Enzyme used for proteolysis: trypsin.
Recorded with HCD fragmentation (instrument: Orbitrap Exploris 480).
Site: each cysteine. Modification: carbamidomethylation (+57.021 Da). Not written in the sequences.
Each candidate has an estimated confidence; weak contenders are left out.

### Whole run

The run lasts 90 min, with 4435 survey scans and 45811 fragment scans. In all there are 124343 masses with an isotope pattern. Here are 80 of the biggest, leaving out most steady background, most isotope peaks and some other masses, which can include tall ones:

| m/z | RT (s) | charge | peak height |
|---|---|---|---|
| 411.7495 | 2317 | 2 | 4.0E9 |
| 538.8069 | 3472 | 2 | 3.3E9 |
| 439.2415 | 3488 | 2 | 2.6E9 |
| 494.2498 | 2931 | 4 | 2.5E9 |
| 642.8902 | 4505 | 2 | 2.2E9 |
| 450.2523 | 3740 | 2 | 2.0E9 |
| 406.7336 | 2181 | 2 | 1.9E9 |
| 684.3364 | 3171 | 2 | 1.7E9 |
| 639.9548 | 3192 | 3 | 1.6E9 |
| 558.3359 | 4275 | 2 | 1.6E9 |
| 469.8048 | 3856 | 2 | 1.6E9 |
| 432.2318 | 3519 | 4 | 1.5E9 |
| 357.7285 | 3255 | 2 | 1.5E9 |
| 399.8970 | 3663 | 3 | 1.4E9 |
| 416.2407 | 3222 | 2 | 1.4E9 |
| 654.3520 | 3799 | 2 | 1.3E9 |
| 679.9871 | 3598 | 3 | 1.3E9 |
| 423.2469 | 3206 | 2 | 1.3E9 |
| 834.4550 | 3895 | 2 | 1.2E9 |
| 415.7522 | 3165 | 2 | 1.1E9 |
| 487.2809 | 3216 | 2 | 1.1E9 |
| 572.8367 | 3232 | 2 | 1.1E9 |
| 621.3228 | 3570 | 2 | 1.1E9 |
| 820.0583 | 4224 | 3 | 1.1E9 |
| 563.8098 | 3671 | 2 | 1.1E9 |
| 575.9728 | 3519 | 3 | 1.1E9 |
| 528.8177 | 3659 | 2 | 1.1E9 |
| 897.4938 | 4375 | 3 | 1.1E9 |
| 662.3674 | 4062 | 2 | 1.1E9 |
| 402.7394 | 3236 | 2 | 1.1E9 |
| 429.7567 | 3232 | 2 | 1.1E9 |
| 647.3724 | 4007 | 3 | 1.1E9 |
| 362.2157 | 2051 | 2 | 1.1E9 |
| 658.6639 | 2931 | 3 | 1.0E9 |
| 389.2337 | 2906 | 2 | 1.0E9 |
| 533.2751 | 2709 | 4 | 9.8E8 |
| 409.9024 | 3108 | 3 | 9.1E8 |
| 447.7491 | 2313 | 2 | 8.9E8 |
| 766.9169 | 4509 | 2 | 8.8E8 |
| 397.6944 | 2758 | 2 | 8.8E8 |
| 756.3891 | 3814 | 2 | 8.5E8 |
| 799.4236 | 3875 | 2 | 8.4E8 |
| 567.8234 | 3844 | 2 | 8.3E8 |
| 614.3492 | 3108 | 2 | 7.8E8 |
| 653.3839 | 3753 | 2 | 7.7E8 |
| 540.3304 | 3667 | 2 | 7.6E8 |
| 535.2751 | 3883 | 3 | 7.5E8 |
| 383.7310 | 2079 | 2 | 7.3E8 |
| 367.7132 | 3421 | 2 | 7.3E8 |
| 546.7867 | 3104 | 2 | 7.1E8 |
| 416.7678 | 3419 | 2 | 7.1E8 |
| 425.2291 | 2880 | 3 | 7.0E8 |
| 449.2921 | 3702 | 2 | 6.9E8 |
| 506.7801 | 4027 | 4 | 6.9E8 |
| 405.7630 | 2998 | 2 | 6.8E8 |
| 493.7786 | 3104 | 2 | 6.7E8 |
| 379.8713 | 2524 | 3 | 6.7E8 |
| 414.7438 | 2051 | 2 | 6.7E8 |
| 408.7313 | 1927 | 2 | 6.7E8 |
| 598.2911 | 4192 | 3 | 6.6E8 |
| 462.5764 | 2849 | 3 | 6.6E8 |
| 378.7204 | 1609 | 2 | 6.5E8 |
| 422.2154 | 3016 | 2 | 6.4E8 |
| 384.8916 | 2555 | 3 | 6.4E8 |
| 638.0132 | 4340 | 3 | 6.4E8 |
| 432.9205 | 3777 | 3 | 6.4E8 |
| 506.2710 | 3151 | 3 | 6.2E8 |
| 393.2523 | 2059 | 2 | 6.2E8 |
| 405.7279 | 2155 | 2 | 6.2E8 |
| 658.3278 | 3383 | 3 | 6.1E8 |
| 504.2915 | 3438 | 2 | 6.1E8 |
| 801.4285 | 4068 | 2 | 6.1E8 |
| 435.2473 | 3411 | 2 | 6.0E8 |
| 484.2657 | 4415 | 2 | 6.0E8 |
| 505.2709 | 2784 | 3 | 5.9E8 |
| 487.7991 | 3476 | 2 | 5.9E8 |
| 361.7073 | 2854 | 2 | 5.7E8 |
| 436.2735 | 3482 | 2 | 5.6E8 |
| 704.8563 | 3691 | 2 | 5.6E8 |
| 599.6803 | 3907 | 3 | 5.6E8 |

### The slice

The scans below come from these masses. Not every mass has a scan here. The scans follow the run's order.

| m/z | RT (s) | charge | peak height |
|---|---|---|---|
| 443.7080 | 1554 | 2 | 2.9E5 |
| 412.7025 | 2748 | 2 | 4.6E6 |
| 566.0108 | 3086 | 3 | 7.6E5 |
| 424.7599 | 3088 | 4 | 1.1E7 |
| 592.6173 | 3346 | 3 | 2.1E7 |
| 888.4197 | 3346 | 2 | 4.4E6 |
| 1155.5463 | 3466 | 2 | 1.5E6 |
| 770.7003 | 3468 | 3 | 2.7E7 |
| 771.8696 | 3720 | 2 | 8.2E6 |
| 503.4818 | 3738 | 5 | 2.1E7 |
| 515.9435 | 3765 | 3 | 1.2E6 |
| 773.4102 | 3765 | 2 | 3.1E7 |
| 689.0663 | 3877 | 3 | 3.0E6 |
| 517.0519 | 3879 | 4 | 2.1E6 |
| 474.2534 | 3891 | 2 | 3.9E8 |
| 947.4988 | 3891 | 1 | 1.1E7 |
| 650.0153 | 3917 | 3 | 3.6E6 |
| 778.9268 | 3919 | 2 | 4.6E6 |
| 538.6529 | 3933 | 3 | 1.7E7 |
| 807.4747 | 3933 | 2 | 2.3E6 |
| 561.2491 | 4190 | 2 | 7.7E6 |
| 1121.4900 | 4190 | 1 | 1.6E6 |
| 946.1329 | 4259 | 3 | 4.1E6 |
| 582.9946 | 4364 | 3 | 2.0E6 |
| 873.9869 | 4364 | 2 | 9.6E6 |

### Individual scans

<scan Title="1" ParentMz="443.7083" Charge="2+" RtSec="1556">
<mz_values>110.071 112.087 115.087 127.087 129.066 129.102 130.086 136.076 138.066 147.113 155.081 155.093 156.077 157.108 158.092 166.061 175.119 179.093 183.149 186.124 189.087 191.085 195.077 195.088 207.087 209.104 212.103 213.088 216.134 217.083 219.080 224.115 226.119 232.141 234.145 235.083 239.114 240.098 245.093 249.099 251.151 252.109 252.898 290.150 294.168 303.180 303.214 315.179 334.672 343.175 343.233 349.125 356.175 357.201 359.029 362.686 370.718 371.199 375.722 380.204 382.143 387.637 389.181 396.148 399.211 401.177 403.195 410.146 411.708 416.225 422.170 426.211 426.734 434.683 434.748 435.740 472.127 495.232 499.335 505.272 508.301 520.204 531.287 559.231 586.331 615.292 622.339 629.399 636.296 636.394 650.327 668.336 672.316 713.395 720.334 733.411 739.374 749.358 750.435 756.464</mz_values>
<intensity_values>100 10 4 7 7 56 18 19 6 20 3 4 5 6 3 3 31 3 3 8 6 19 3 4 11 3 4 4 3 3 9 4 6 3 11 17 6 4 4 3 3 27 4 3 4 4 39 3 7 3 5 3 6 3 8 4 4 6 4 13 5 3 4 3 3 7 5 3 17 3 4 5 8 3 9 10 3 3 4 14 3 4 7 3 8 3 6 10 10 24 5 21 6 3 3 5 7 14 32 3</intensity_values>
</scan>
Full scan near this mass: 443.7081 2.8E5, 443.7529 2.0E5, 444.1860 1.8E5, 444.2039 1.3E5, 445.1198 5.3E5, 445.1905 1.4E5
Leading candidate: M[Oxidation]AYSDKR
P(correct): 95%
Labelled peaks:
immonium R-NH3	112.087
immonium Y	136.076
b2-CH4SO	155.081
y1-H2O	157.108
y1-NH3	158.092
y1	175.119
a2	191.085
b2	219.080
y2	303.214
y5^2+	334.672
b3	382.143
prec-CH4SO^2+	411.708
y4	505.272
b5-CH4SO	520.204
y5-H2O	650.327
y5	668.336
y6	739.374

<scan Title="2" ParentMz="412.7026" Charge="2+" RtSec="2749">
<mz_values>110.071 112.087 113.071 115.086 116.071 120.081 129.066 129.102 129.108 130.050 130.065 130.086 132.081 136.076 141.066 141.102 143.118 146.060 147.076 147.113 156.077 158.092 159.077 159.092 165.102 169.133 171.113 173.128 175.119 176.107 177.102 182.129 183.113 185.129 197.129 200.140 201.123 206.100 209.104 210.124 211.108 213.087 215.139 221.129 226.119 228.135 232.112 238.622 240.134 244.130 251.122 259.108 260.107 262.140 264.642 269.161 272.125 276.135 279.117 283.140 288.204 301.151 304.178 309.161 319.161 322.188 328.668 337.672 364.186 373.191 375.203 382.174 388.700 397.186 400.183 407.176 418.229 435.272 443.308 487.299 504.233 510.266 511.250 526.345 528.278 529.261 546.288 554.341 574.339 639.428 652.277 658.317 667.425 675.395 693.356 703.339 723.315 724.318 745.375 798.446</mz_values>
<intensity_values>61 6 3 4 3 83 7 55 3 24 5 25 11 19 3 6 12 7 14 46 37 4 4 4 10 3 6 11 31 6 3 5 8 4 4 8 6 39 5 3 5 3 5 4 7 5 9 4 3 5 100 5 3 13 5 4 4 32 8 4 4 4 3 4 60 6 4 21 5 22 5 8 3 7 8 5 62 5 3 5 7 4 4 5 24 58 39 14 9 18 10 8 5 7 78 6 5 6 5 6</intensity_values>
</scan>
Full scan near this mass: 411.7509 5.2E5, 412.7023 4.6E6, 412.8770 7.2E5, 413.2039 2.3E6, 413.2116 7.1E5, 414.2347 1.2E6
Leading candidate: MFQVGDK
P(correct): 99%
Labelled peaks:
immonium F	120.081
y1-H2O	129.102
y1-NH3	130.086
y1	147.113
int(QV-CO)	200.140
int(QV)	228.135
y2-H2O	244.130
a2	251.122
y2	262.140
y5-H2O^2+	264.642
int(VGD)	272.125
int(FQ)	276.135
b2	279.117
y3-H2O	301.151
y3	319.161
int(FQV)	375.203
int(QVGD)	400.183
b3	407.176
y4	418.229
y5-H2O	528.278
y5-NH3	529.261
y5	546.288
y6	693.356

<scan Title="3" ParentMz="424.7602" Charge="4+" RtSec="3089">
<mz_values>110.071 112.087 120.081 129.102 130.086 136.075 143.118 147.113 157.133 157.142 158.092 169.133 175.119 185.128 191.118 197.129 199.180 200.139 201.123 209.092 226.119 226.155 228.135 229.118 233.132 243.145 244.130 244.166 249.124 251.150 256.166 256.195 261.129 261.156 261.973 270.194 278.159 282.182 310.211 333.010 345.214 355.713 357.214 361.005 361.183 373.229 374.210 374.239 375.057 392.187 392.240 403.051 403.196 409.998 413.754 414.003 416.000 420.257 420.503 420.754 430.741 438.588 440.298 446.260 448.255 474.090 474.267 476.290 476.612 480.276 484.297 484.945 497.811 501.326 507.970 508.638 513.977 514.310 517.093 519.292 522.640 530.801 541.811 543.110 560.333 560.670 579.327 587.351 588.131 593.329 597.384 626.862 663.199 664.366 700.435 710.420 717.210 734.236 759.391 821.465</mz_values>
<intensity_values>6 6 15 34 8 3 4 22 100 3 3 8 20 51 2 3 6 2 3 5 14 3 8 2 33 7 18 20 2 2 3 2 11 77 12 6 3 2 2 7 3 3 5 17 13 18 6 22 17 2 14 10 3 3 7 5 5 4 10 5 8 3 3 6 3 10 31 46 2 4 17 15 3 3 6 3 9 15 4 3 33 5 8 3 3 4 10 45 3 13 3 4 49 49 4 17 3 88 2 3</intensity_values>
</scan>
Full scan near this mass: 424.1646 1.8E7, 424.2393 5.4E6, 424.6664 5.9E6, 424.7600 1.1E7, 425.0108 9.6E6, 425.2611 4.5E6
Leading candidate: LLRRPTVDMIGLRR
P(correct): 90%
Labelled peaks:
immonium R-NH3	112.087
y1-NH3	158.092
y1	175.119
a2	199.180
b4^2+	270.194
y6^2+	373.229
prec-H2O^4+	420.257
prec-NH3^4+	420.503
prec-NH3^4+ iso1	420.754
y7^2+	430.741
y11^3+	438.588
b8^2+	476.290
y8^2+	480.276
y4-NH3	484.297
y4	501.326
b13^3+	507.970
y9^2+	530.801
b9^2+	541.811
y10^2+	579.327
y5-NH3	597.384
b11^2+	626.862
Likely co-fragmented peptide: ALAFTTPK/2 at m/z 424.75, with y1 147.113, b2 185.128, y2 244.166, b3 256.166, y3 345.214, y4 446.260, y5 593.329, y6 664.366

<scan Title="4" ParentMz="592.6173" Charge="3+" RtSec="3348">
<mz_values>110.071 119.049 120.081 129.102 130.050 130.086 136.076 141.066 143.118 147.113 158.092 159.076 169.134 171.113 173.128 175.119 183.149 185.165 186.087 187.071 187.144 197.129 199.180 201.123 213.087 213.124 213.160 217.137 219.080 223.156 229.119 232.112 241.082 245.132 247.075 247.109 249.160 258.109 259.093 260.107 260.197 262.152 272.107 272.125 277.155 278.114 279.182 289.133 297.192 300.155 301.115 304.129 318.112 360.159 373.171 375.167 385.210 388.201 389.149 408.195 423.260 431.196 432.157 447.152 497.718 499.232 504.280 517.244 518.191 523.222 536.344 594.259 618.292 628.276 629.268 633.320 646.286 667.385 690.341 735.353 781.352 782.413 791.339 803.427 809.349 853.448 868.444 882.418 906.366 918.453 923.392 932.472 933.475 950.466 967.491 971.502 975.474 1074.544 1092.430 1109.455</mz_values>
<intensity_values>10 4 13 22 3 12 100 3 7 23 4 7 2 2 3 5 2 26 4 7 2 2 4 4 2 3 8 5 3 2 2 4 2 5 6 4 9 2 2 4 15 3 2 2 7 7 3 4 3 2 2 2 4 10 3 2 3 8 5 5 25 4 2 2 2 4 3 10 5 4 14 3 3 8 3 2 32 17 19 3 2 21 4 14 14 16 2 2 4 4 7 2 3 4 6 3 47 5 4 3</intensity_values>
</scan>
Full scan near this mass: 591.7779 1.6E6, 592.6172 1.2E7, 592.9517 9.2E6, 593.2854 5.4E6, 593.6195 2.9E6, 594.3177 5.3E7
Leading candidate: KCVEEYNADMIYLK
P(correct): 99%
Labelled peaks:
y1-H2O	129.102
y1-NH3	130.086
immonium Y	136.076
y1	147.113
int(NA-CO)	158.092
int(AD-CO)	159.076
int(NA)	186.087
int(AD)	187.071
int(VE-CO)	201.123
int(MI-CO)	217.137
int(DM-CO)	219.080
int(VE)	229.119
int(CV-CO)	232.112
int(EE-H2O)	241.082
int(MI)	245.132
int(DM)	247.075
int(IY-CO)	249.160
int(EE)	259.093
int(CV)	260.107
y2	260.197
b2-NH3	272.107
int(IY)	277.155
int(YN)	278.114
b2	289.133
int(NAD)	301.115
int(ADM)	318.112
int(DMI)	360.159
b3	388.201
int(CVE)	389.149
int(MIY)	408.195
y3	423.260
int(ADMI)	431.196
int(NADM)	432.157
b8^2+	497.718
b4-H2O	499.232
b4	517.244
int(CVEE)	518.191
int(DMIY)	523.222
y4	536.344
a5	618.292
b5-H2O	628.276
b5	646.286
y5	667.385
y12-H2O^2+	735.353
a6	781.352
y6	782.413
b6-H2O	791.339
b6	809.349
y7	853.448
b7-NH3	906.366
b7	923.392
y8-NH3	950.466
y8	967.491
b9-NH3	1092.430
b9	1109.455

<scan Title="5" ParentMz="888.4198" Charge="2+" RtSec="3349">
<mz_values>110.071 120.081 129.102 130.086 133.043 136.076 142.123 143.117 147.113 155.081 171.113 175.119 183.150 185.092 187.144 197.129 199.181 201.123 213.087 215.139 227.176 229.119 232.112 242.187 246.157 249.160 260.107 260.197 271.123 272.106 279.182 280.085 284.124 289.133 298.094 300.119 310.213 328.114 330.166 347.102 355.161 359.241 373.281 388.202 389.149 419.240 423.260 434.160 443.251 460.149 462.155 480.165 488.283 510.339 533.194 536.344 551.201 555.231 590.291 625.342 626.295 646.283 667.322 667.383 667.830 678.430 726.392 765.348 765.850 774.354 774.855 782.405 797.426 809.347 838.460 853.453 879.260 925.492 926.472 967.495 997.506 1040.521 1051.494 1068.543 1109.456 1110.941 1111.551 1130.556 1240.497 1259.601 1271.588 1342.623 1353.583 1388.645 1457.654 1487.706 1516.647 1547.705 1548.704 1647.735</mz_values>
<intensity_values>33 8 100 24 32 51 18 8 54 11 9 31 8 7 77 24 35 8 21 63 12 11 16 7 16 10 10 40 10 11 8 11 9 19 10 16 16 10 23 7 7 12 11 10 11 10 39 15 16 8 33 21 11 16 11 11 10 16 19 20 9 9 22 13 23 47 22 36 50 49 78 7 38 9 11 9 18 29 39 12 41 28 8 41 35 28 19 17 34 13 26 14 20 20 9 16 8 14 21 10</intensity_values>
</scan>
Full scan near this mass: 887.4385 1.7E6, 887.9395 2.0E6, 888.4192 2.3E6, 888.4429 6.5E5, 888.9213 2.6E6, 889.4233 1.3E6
Same neutral mass as scan 4, at another charge and at about the same time. Shared peaks include scan 4's y1, y2, y3, y4, y5, y6, y7 and y8.
Leading candidate: KCVEEYNADMIYLK
P(correct): 99%
Labelled peaks:
y1-H2O	129.102
y1-NH3	130.086
immonium C(cam)	133.043
immonium Y	136.076
y1	147.113
y2-H2O	242.187
y2	260.197
b2-H2O	271.123
b2-NH3	272.106
b2	289.133
b3	388.202
int(CVE)	389.149
y3	423.260
y4	536.344
b9^2+	555.231
b5	646.283
y5	667.383
y6	782.405
b6	809.347
y7	853.453
y8	967.495
b9	1109.456
y9	1130.556
b10	1240.497
y10	1259.601
b11	1353.583
y11	1388.645
y12	1487.706
b12	1516.647
y13	1647.735

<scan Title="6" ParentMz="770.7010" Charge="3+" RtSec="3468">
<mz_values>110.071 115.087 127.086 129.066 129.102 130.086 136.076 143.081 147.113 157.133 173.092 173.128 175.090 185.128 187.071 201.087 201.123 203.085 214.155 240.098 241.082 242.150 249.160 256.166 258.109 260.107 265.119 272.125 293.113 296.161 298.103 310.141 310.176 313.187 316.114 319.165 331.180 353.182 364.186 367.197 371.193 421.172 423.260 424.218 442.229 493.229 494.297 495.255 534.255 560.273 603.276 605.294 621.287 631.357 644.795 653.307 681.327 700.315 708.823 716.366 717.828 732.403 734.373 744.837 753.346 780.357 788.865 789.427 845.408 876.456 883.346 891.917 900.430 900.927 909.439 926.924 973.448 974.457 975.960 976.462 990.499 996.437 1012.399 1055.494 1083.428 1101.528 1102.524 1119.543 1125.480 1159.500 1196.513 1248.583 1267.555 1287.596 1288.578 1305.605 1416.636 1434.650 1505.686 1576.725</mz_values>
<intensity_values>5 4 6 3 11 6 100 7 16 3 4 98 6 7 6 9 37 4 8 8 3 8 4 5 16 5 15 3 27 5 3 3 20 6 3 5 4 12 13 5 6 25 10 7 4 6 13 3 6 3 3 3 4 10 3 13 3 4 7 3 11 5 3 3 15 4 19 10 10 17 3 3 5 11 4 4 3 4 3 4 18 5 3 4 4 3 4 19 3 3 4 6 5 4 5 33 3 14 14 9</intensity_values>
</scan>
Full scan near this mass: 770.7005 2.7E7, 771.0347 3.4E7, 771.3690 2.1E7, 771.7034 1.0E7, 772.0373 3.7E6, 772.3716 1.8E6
Leading candidate: SLYEQLAAEGEENSGTHALYK
P(correct): 99%
Labelled peaks:
immonium H	110.071
int(AA-CO)	115.087
y1-H2O	129.102
y1-NH3	130.086
immonium Y	136.076
int(AA)	143.081
y1	147.113
int(LA-CO)	157.133
int(AE-CO)	173.092
a2	173.128
int(LA)	185.128
int(EG)	187.071
int(AE)	201.087
b2	201.123
int(QL-CO)	214.155
int(EQ-H2O)	240.098
int(QL)	242.150
int(LAA)	256.166
int(EQ)	258.109
int(YE-CO)	265.119
int(AAE)	272.125
int(YE)	293.113
int(EGE-H2O)	298.103
y2	310.176
int(QLA)	313.187
int(EGE)	316.114
int(EQL-H2O)	353.182
b3	364.186
int(EQL)	371.193
int(YEQ)	421.172
y3	423.260
int(EQLA)	442.229
b4	493.229
y4	494.297
int(LYEQ)	534.255
y10^2+	560.273
b5-H2O	603.276
b5	621.287
y5	631.357
y12-NH3^2+	644.795
y12^2+	653.307
y13-H2O^2+	708.823
b6-H2O	716.366
y13^2+	717.828
y6	732.403
b6	734.373
y14-NH3^2+	744.837
y14^2+	753.346
y15-NH3^2+	780.357
y15^2+	788.865
y7	789.427
y16^2+	845.408
y17-H2O^2+	900.430
y17-NH3^2+	900.927
y17^2+	909.439
y9	990.499
y19^2+	1055.494
y10-H2O	1101.528
y10-NH3	1102.524
y10	1119.543
y11	1248.583
y12-H2O	1287.596
y12-NH3	1288.578
y12	1305.605
b13-H2O	1416.636
b13	1434.650
y14	1505.686
y15	1576.725

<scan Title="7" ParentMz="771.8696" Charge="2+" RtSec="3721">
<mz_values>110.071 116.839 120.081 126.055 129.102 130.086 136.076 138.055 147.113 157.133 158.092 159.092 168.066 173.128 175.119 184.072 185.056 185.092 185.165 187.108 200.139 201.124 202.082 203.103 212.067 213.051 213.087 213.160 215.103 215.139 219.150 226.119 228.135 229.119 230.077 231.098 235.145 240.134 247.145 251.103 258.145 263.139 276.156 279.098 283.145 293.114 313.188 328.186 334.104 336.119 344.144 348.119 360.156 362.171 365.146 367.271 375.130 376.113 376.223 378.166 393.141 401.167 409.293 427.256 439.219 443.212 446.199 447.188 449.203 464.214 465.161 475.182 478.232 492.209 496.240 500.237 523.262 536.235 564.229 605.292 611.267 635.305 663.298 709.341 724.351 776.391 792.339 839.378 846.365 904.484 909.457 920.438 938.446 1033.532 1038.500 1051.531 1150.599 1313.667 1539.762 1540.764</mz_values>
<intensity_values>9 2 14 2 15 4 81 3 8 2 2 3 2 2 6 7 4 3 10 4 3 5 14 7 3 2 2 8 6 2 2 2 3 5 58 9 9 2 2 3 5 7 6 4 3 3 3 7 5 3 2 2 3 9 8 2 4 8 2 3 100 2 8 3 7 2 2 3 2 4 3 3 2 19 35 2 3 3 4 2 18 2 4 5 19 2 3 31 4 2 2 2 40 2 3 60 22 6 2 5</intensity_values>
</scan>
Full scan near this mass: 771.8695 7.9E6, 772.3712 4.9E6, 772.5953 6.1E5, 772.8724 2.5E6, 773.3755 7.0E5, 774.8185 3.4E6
Leading candidate: NDYVIVDIDGYEK
P(correct): 99%
Labelled peaks:
y1-H2O	129.102
y1-NH3	130.086
immonium Y	136.076
y1	147.113
int(VI-CO)	185.165
int(VD-CO)	187.108
int(DI-CO)	201.124
a2	202.082
b2-H2O	212.067
b2-NH3	213.051
int(VI)	213.160
int(VD)	215.103
int(DI)	229.119
b2	230.077
int(YV-CO)	235.145
int(DY-CO)	251.103
y2-H2O	258.145
int(YV)	263.139
y2	276.156
int(DY)	279.098
int(YE)	293.114
int(IVD)	328.186
int(DGY)	336.119
int(DID)	344.144
a3	365.146
b3-H2O	375.130
b3-NH3	376.113
int(YVI)	376.223
int(DYV)	378.166
b3	393.141
int(DIDG)	401.167
int(VIVD)	427.256
y3	439.219
int(VDID)	443.212
int(IDGY)	449.203
a4	464.214
int(DGYE)	465.161
b4-NH3	475.182
y4-H2O	478.232
b4	492.209
y4	496.240
b5	605.292
y5	611.267
y6	724.351
y7	839.378
y8-H2O	920.438
y8	938.446
y9	1051.531
y10	1150.599
y11	1313.667

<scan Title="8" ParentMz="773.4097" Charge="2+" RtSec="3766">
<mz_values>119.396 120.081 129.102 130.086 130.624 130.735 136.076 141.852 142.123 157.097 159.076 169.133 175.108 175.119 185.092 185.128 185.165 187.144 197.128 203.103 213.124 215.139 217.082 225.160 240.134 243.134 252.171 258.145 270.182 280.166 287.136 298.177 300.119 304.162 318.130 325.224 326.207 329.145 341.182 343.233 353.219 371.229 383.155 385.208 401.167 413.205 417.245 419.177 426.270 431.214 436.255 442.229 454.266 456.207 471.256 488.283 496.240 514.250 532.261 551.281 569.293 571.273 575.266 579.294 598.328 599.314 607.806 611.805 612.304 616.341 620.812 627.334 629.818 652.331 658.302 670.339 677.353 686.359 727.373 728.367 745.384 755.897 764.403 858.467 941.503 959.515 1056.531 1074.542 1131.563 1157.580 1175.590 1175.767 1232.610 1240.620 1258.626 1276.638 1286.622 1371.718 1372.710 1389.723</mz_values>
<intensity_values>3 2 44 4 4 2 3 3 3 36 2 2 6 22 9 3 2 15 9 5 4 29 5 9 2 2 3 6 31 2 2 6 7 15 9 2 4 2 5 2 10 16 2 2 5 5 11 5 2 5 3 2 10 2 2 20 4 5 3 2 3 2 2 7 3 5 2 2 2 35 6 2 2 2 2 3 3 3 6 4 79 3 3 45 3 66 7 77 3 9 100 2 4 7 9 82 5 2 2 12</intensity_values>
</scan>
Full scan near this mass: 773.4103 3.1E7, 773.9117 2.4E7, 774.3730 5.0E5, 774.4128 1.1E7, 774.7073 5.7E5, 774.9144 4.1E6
Leading candidate: GVLTTDTIEQAIER
P(correct): 99%
Labelled peaks:
a2	129.102
b2	157.097
int(TT-CO)	175.108
y1	175.119
int(TT-H2O)	185.092
int(AI)	185.128
int(LT-CO)	187.144
int(LT-H2O)	197.128
int(TT)	203.103
int(LT)	215.139
int(TD)	217.082
int(IE)	243.134
b3-H2O	252.171
b3	270.182
y2-NH3	287.136
int(TTD-H2O)	300.119
y2	304.162
int(TTD)	318.130
int(EQA)	329.145
a4	343.233
b4-H2O	353.219
b4	371.229
y3	417.245
int(TTDT)	419.177
int(LTTD)	431.214
int(IEQA)	442.229
b5-H2O	454.266
y4-NH3	471.256
y4	488.283
b6-H2O	569.293
y10-H2O^2+	579.294
y5-H2O	598.328
y5-NH3	599.314
y5	616.341
y11-H2O^2+	629.818
b7-H2O	670.339
y12-H2O^2+	686.359
y6-H2O	727.373
y6	745.384
prec-H2O^2+	764.403
y7	858.467
y8-H2O	941.503
y8	959.515
y9-H2O	1056.531
y9	1074.542
y10-H2O	1157.580
y10	1175.590
y11-H2O	1258.626
y11	1276.638
y12	1389.723

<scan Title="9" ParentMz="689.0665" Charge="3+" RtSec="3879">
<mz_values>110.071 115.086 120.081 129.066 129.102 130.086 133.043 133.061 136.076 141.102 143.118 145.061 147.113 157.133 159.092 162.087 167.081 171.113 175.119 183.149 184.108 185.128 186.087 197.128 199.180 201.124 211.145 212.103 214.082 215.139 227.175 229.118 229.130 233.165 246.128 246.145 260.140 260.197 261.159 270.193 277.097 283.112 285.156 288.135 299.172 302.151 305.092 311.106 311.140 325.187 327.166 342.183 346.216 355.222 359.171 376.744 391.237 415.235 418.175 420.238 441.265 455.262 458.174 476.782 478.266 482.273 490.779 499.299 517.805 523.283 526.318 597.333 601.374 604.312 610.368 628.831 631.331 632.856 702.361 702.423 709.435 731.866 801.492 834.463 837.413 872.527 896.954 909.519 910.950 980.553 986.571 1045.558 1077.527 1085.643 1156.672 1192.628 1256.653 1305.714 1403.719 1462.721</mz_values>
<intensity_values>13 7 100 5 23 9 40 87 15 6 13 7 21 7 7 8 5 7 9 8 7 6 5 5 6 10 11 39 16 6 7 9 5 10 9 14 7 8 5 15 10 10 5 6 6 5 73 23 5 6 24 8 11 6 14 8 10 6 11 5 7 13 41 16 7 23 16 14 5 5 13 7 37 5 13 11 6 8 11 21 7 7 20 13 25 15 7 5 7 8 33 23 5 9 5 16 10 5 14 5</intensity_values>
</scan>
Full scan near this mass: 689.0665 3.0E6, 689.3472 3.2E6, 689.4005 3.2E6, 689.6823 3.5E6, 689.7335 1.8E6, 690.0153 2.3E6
Leading candidate: RIPDKVEAAVNAVTPLMIK
P(correct): 99%
Labelled peaks:
y1-H2O	129.102
y1-NH3	130.086
y1	147.113
b3-H2O^2+	175.119
y2	260.197
b2	270.193
int(AVN)	285.156
int(PLM)	342.183
b6-H2O^2+	346.216
b6^2+	355.222
y3	391.237
b8^2+	455.262
b4	482.273
b9^2+	490.779
b11^2+	597.333
y5	601.374
b5	610.368
b12^2+	632.856
y6	702.423
b6	709.435
y7	801.492
y8	872.527
b8	909.519
b9	980.553
y9	986.571
y10	1085.643
y11	1156.672

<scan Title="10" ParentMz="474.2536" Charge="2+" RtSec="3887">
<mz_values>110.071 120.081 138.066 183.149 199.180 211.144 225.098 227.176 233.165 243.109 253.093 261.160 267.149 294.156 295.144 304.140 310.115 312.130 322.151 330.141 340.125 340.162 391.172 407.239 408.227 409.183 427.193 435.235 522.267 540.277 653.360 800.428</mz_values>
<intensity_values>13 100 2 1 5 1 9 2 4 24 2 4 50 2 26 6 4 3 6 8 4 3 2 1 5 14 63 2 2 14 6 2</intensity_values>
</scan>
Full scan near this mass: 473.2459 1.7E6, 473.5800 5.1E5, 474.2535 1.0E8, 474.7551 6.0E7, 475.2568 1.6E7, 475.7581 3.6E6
Leading candidate: FFLIPSHS
P(correct): 99%
Labelled peaks:
immonium H	110.071
immonium F	120.081
int(IP-CO)	183.149
int(LI-CO)	199.180
int(IP)	211.144
y2-H2O	225.098
int(LI)	227.176
int(FL-CO)	233.165
y2	243.109
int(FL)	261.160
a2	267.149
b2	295.144
int(PSH-H2O)	304.140
y3-H2O	312.130
int(PSH)	322.151
y3	330.141
b3	408.227
y4-H2O	409.183
y4	427.193
int(IPSH)	435.235
y5-H2O	522.267
y5	540.277
y6	653.360
y7	800.428

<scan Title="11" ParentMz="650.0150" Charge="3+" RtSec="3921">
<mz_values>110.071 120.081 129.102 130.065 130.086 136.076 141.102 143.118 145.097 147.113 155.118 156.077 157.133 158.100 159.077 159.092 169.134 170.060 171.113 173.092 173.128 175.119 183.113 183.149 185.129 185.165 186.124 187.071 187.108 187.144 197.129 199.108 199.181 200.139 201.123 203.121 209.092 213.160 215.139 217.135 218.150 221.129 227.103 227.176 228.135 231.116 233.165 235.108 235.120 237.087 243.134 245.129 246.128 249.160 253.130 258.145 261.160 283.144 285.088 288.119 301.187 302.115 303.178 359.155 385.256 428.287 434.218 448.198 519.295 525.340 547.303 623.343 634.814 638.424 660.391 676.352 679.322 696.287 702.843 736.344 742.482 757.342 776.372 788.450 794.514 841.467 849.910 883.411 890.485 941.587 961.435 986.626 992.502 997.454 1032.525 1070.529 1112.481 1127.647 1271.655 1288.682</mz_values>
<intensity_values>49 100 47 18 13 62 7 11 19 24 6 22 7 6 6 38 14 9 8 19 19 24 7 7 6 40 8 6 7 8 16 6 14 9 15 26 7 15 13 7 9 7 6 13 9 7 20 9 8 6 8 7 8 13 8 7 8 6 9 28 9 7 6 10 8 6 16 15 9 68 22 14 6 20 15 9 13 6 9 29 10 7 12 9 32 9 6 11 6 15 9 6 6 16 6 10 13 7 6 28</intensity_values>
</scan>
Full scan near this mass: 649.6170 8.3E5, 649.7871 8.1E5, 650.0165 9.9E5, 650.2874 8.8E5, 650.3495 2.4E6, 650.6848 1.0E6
Leading candidate: VLFYHPFQQQLIMGAR
P(correct): 98%
Labelled peaks:
immonium H	110.071
immonium F	120.081
immonium Y	136.076
y1	175.119
a2	185.165
b2	213.160
y3	303.178
y4	434.218
int(FYH)	448.198
y5	547.303
y6	660.391
y7	788.450
b8	1032.525
y11-NH3	1271.655
y11	1288.682

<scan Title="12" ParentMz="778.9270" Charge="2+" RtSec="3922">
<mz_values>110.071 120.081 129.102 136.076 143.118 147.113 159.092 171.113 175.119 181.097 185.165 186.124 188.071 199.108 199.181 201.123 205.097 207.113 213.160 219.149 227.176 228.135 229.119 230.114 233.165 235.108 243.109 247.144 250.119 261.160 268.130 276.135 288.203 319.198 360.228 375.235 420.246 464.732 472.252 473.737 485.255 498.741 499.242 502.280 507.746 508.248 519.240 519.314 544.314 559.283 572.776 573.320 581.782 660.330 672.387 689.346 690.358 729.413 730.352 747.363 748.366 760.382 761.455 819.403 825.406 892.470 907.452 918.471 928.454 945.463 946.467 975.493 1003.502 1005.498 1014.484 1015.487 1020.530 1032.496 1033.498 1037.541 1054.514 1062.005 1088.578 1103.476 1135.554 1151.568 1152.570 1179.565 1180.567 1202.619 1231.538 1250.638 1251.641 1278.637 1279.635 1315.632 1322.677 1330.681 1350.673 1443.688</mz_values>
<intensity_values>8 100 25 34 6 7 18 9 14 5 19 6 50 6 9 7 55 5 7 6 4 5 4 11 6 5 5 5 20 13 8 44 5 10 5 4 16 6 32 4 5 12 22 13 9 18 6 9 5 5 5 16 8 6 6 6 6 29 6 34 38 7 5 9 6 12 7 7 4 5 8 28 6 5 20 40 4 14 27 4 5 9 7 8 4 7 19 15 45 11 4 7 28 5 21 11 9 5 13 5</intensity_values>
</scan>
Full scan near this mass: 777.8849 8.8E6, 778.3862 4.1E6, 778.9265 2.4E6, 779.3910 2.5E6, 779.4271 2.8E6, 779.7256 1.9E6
Leading candidate: ILQNLGVECLELR
P(correct): 90%
Labelled peaks:
y1	175.119
a2	199.181
b2	227.176
y2	288.203
y5	690.358
y6	819.403
y7	918.471
y8	975.493
y9	1088.578
y10	1202.619
b11-H2O	1251.641
y11	1330.681
Likely co-fragmented peptide: VINYLRDYYDQYGVAPMVR/3 at m/z 779.06, with b2 213.160, y4 502.280, y5 573.320, y6 672.387, y7 729.413, y8 892.470, y9 1020.530, b8 1037.541, y10 1135.554, b10 1315.632, b11 1443.688

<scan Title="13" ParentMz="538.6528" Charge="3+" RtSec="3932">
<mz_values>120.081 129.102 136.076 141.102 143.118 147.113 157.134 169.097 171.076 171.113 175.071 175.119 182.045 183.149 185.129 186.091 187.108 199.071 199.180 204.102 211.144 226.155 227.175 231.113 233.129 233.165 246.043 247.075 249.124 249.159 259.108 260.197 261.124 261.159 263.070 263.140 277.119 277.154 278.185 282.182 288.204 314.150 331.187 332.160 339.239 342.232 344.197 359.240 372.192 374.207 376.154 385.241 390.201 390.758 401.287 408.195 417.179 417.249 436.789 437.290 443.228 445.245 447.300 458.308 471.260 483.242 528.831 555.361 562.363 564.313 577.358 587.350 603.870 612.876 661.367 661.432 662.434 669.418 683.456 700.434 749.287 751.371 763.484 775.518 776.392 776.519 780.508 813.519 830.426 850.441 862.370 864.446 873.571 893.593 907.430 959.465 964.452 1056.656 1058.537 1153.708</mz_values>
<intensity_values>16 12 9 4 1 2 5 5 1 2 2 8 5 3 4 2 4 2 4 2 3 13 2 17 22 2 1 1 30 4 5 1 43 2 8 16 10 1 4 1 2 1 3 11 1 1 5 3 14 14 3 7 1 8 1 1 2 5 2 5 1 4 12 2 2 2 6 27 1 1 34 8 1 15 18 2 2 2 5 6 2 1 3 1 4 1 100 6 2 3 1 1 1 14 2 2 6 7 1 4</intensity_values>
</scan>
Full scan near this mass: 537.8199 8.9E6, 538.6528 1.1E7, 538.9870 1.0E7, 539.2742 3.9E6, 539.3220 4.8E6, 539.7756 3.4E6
Leading candidate: EFLAPYLPKPVAIR
P(correct): 99%
Labelled peaks:
immonium F	120.081
immonium Y	136.076
int(AP-CO)	141.102
int(LA-CO)	157.134
int(AP)	169.097
y1	175.119
int(LP-CO)	183.149
int(LA)	185.129
int(LP)	211.144
int(PK)	226.155
int(PY-CO)	233.129
int(FL-CO)	233.165
a2	249.124
int(YL-CO)	249.159
b2-H2O	259.108
int(PY)	261.124
int(FL)	261.159
b2	277.119
int(YL)	277.154
y5^2+	278.185
int(LAP)	282.182
y2	288.204
int(APY)	332.160
int(LPK)	339.239
y6^2+	342.232
y3	359.240
b3-H2O	372.192
int(PYL)	374.207
b3	390.201
y7^2+	390.758
b4-H2O	443.228
int(LAPY)	445.245
y8^2+	447.300
y4	458.308
int(PYLP)	471.260
y9^2+	528.831
y5	555.361
y10^2+	577.358
y11^2+	612.876
y12^2+	669.418
y6	683.456
y7-NH3	763.484
y7	780.508
y8	893.593
y9	1056.656
y10	1153.708
Likely co-fragmented peptide: LGMDPFELR/2 at m/z 539.27, with b2 171.113, b4 417.179, y3 417.249, y4 564.313, y5 661.367, y6 776.392, y7 907.430, y8 964.452

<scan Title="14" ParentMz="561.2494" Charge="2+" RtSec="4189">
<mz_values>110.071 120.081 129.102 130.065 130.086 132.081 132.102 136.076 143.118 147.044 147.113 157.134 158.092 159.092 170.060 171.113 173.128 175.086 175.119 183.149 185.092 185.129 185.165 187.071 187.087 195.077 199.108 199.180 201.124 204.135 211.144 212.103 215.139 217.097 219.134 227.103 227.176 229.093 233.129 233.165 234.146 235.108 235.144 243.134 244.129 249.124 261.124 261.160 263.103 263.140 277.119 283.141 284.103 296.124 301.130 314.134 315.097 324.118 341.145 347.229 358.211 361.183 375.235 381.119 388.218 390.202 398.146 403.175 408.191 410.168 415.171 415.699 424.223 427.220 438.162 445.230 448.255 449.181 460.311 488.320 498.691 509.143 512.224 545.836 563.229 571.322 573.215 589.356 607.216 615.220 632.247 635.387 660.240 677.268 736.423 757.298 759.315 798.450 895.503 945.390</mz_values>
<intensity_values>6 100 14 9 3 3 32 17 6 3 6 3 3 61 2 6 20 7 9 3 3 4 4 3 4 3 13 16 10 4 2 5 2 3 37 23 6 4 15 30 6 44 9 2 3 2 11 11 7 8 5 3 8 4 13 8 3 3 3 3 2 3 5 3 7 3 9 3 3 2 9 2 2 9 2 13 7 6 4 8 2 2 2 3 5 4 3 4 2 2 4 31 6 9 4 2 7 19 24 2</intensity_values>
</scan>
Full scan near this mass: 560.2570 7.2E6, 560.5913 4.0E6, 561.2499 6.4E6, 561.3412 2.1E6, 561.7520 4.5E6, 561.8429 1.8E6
Leading candidate: DFWNNPESI
P(correct): 99%
Labelled peaks:
immonium F	120.081
y1	132.102
immonium W	159.092
y2-H2O	201.124
y2	219.134
a2	235.108
b2	263.103
int(PES-H2O)	296.124
int(PES)	314.134
int(NPE)	341.145
int(WNN)	415.171
y4-H2O	427.220
y4	445.230
b3	449.181
int(WNNP)	512.224
b4	563.229
b5-NH3	660.240
b5	677.268
b6-NH3	757.298

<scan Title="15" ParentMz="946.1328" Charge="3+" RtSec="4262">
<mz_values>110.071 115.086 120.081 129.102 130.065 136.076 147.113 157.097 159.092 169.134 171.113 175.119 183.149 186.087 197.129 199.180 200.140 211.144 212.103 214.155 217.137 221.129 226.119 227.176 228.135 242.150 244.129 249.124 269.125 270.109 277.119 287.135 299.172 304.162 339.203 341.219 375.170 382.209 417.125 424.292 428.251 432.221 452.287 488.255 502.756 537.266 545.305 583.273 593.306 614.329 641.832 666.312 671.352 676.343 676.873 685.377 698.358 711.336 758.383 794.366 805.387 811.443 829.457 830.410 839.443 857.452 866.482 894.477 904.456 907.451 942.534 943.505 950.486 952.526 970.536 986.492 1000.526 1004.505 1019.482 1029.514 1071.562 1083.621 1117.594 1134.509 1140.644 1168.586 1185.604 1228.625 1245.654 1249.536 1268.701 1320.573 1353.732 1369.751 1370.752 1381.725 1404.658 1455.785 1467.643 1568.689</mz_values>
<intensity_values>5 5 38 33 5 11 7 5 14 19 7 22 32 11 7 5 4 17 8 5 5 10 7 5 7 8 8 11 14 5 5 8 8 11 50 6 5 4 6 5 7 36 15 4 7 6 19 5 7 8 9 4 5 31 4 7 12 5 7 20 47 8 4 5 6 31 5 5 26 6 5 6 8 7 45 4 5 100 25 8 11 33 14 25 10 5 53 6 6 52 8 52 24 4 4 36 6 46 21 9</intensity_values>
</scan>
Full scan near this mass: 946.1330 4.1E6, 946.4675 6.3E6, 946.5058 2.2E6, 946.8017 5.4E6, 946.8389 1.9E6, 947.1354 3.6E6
Leading candidate: KVAEWGSVLLGQTFADDDVEMIQER
P(correct): 99%
Labelled peaks:
immonium F	120.081
immonium W	159.092
int(VA)	171.113
y1	175.119
int(GQ)	186.087
int(LL-CO)	199.180
b2-NH3	211.144
int(IQ-CO)	214.155
int(TF-CO)	221.129
int(GSV-H2O)	226.119
int(LL)	227.176
int(IQ)	242.150
int(GSV)	244.129
int(TF)	249.124
y2-NH3	287.135
int(LGQ)	299.172
y2	304.162
int(ADDD)	417.125
b4	428.251
y3	432.221
y4	545.305
b5	614.329
b6	671.352
y5	676.343
b13^2+	685.377
b7	758.383
y6	805.387
a8	829.457
b8-H2O	839.443
b8	857.452
y7	904.456
a9	942.534
b9-H2O	952.526
b9	970.536
y8	1019.482
b10	1083.621
y9	1134.509
b11	1140.644
y10	1249.536
b12	1268.701
y11	1320.573
b13	1369.751
b13 iso1	1370.752
y12	1467.643
y13	1568.689

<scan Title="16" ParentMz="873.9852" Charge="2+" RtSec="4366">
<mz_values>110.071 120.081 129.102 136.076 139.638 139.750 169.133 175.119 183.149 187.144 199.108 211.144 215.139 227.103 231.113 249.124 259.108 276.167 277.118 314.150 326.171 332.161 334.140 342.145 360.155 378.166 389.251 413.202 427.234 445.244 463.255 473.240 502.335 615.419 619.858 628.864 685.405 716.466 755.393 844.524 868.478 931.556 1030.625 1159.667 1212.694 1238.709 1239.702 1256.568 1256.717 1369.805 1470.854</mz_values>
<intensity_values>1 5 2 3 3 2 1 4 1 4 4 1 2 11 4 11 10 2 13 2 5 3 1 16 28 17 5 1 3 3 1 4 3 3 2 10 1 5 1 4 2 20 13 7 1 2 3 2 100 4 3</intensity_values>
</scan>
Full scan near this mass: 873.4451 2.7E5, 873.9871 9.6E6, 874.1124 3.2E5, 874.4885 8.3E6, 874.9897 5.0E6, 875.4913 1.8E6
Leading candidate: EFTLPEVSQTLILTR
P(correct): 99%
Labelled peaks:
immonium F	120.081
y1	175.119
int(LP-CO)	183.149
int(TL-CO)	187.144
int(PE-CO)	199.108
int(LP)	211.144
int(TL)	215.139
int(PE)	227.103
a2	249.124
b2-H2O	259.108
y2	276.167
b2	277.118
int(PEV)	326.171
b3-H2O	360.155
b3	378.166
y3	389.251
int(PEVS)	413.202
b4-H2O	473.240
y4	502.335
y5	615.419
y11-H2O^2+	619.858
y11^2+	628.864
y12^2+	685.405
y6	716.466
y7	844.524
y8	931.556
y9	1030.625
y10	1159.667
y11-H2O	1238.709
y11-NH3	1239.702
y11	1256.717
y12	1369.805
y13	1470.854

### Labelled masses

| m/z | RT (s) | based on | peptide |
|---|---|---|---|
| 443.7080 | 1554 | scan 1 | M[Oxidation]AYSDKR |
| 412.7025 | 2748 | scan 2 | MFQVGDK |
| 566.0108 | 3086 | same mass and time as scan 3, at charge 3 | LLRRPTVDMIGLRR |
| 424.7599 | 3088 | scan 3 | LLRRPTVDMIGLRR |
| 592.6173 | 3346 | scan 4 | KCVEEYNADMIYLK |
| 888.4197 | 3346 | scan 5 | KCVEEYNADMIYLK |
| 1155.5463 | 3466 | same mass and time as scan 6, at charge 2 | SLYEQLAAEGEENSGTHALYK |
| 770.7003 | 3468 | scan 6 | SLYEQLAAEGEENSGTHALYK |
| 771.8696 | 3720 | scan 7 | NDYVIVDIDGYEK |
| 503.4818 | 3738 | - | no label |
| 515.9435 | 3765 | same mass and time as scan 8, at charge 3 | GVLTTDTIEQAIER |
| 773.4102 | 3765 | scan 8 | GVLTTDTIEQAIER |
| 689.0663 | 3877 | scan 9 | RIPDKVEAAVNAVTPLMIK |
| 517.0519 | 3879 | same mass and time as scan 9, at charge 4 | RIPDKVEAAVNAVTPLMIK |
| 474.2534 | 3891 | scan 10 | FFLIPSHS |
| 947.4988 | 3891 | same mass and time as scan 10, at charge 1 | FFLIPSHS |
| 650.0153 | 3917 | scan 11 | VLFYHPFQQQLIMGAR |
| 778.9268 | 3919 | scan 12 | ILQNLGVECLELR |
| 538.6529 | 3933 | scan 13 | EFLAPYLPKPVAIR |
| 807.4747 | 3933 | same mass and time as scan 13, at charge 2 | EFLAPYLPKPVAIR |
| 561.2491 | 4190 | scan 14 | DFWNNPESI |
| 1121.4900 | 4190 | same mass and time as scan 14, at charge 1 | DFWNNPESI |
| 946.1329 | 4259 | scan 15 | KVAEWGSVLLGQTFADDDVEMIQER |
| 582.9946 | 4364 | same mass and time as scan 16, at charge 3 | EFTLPEVSQTLILTR |
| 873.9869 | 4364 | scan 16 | EFTLPEVSQTLILTR |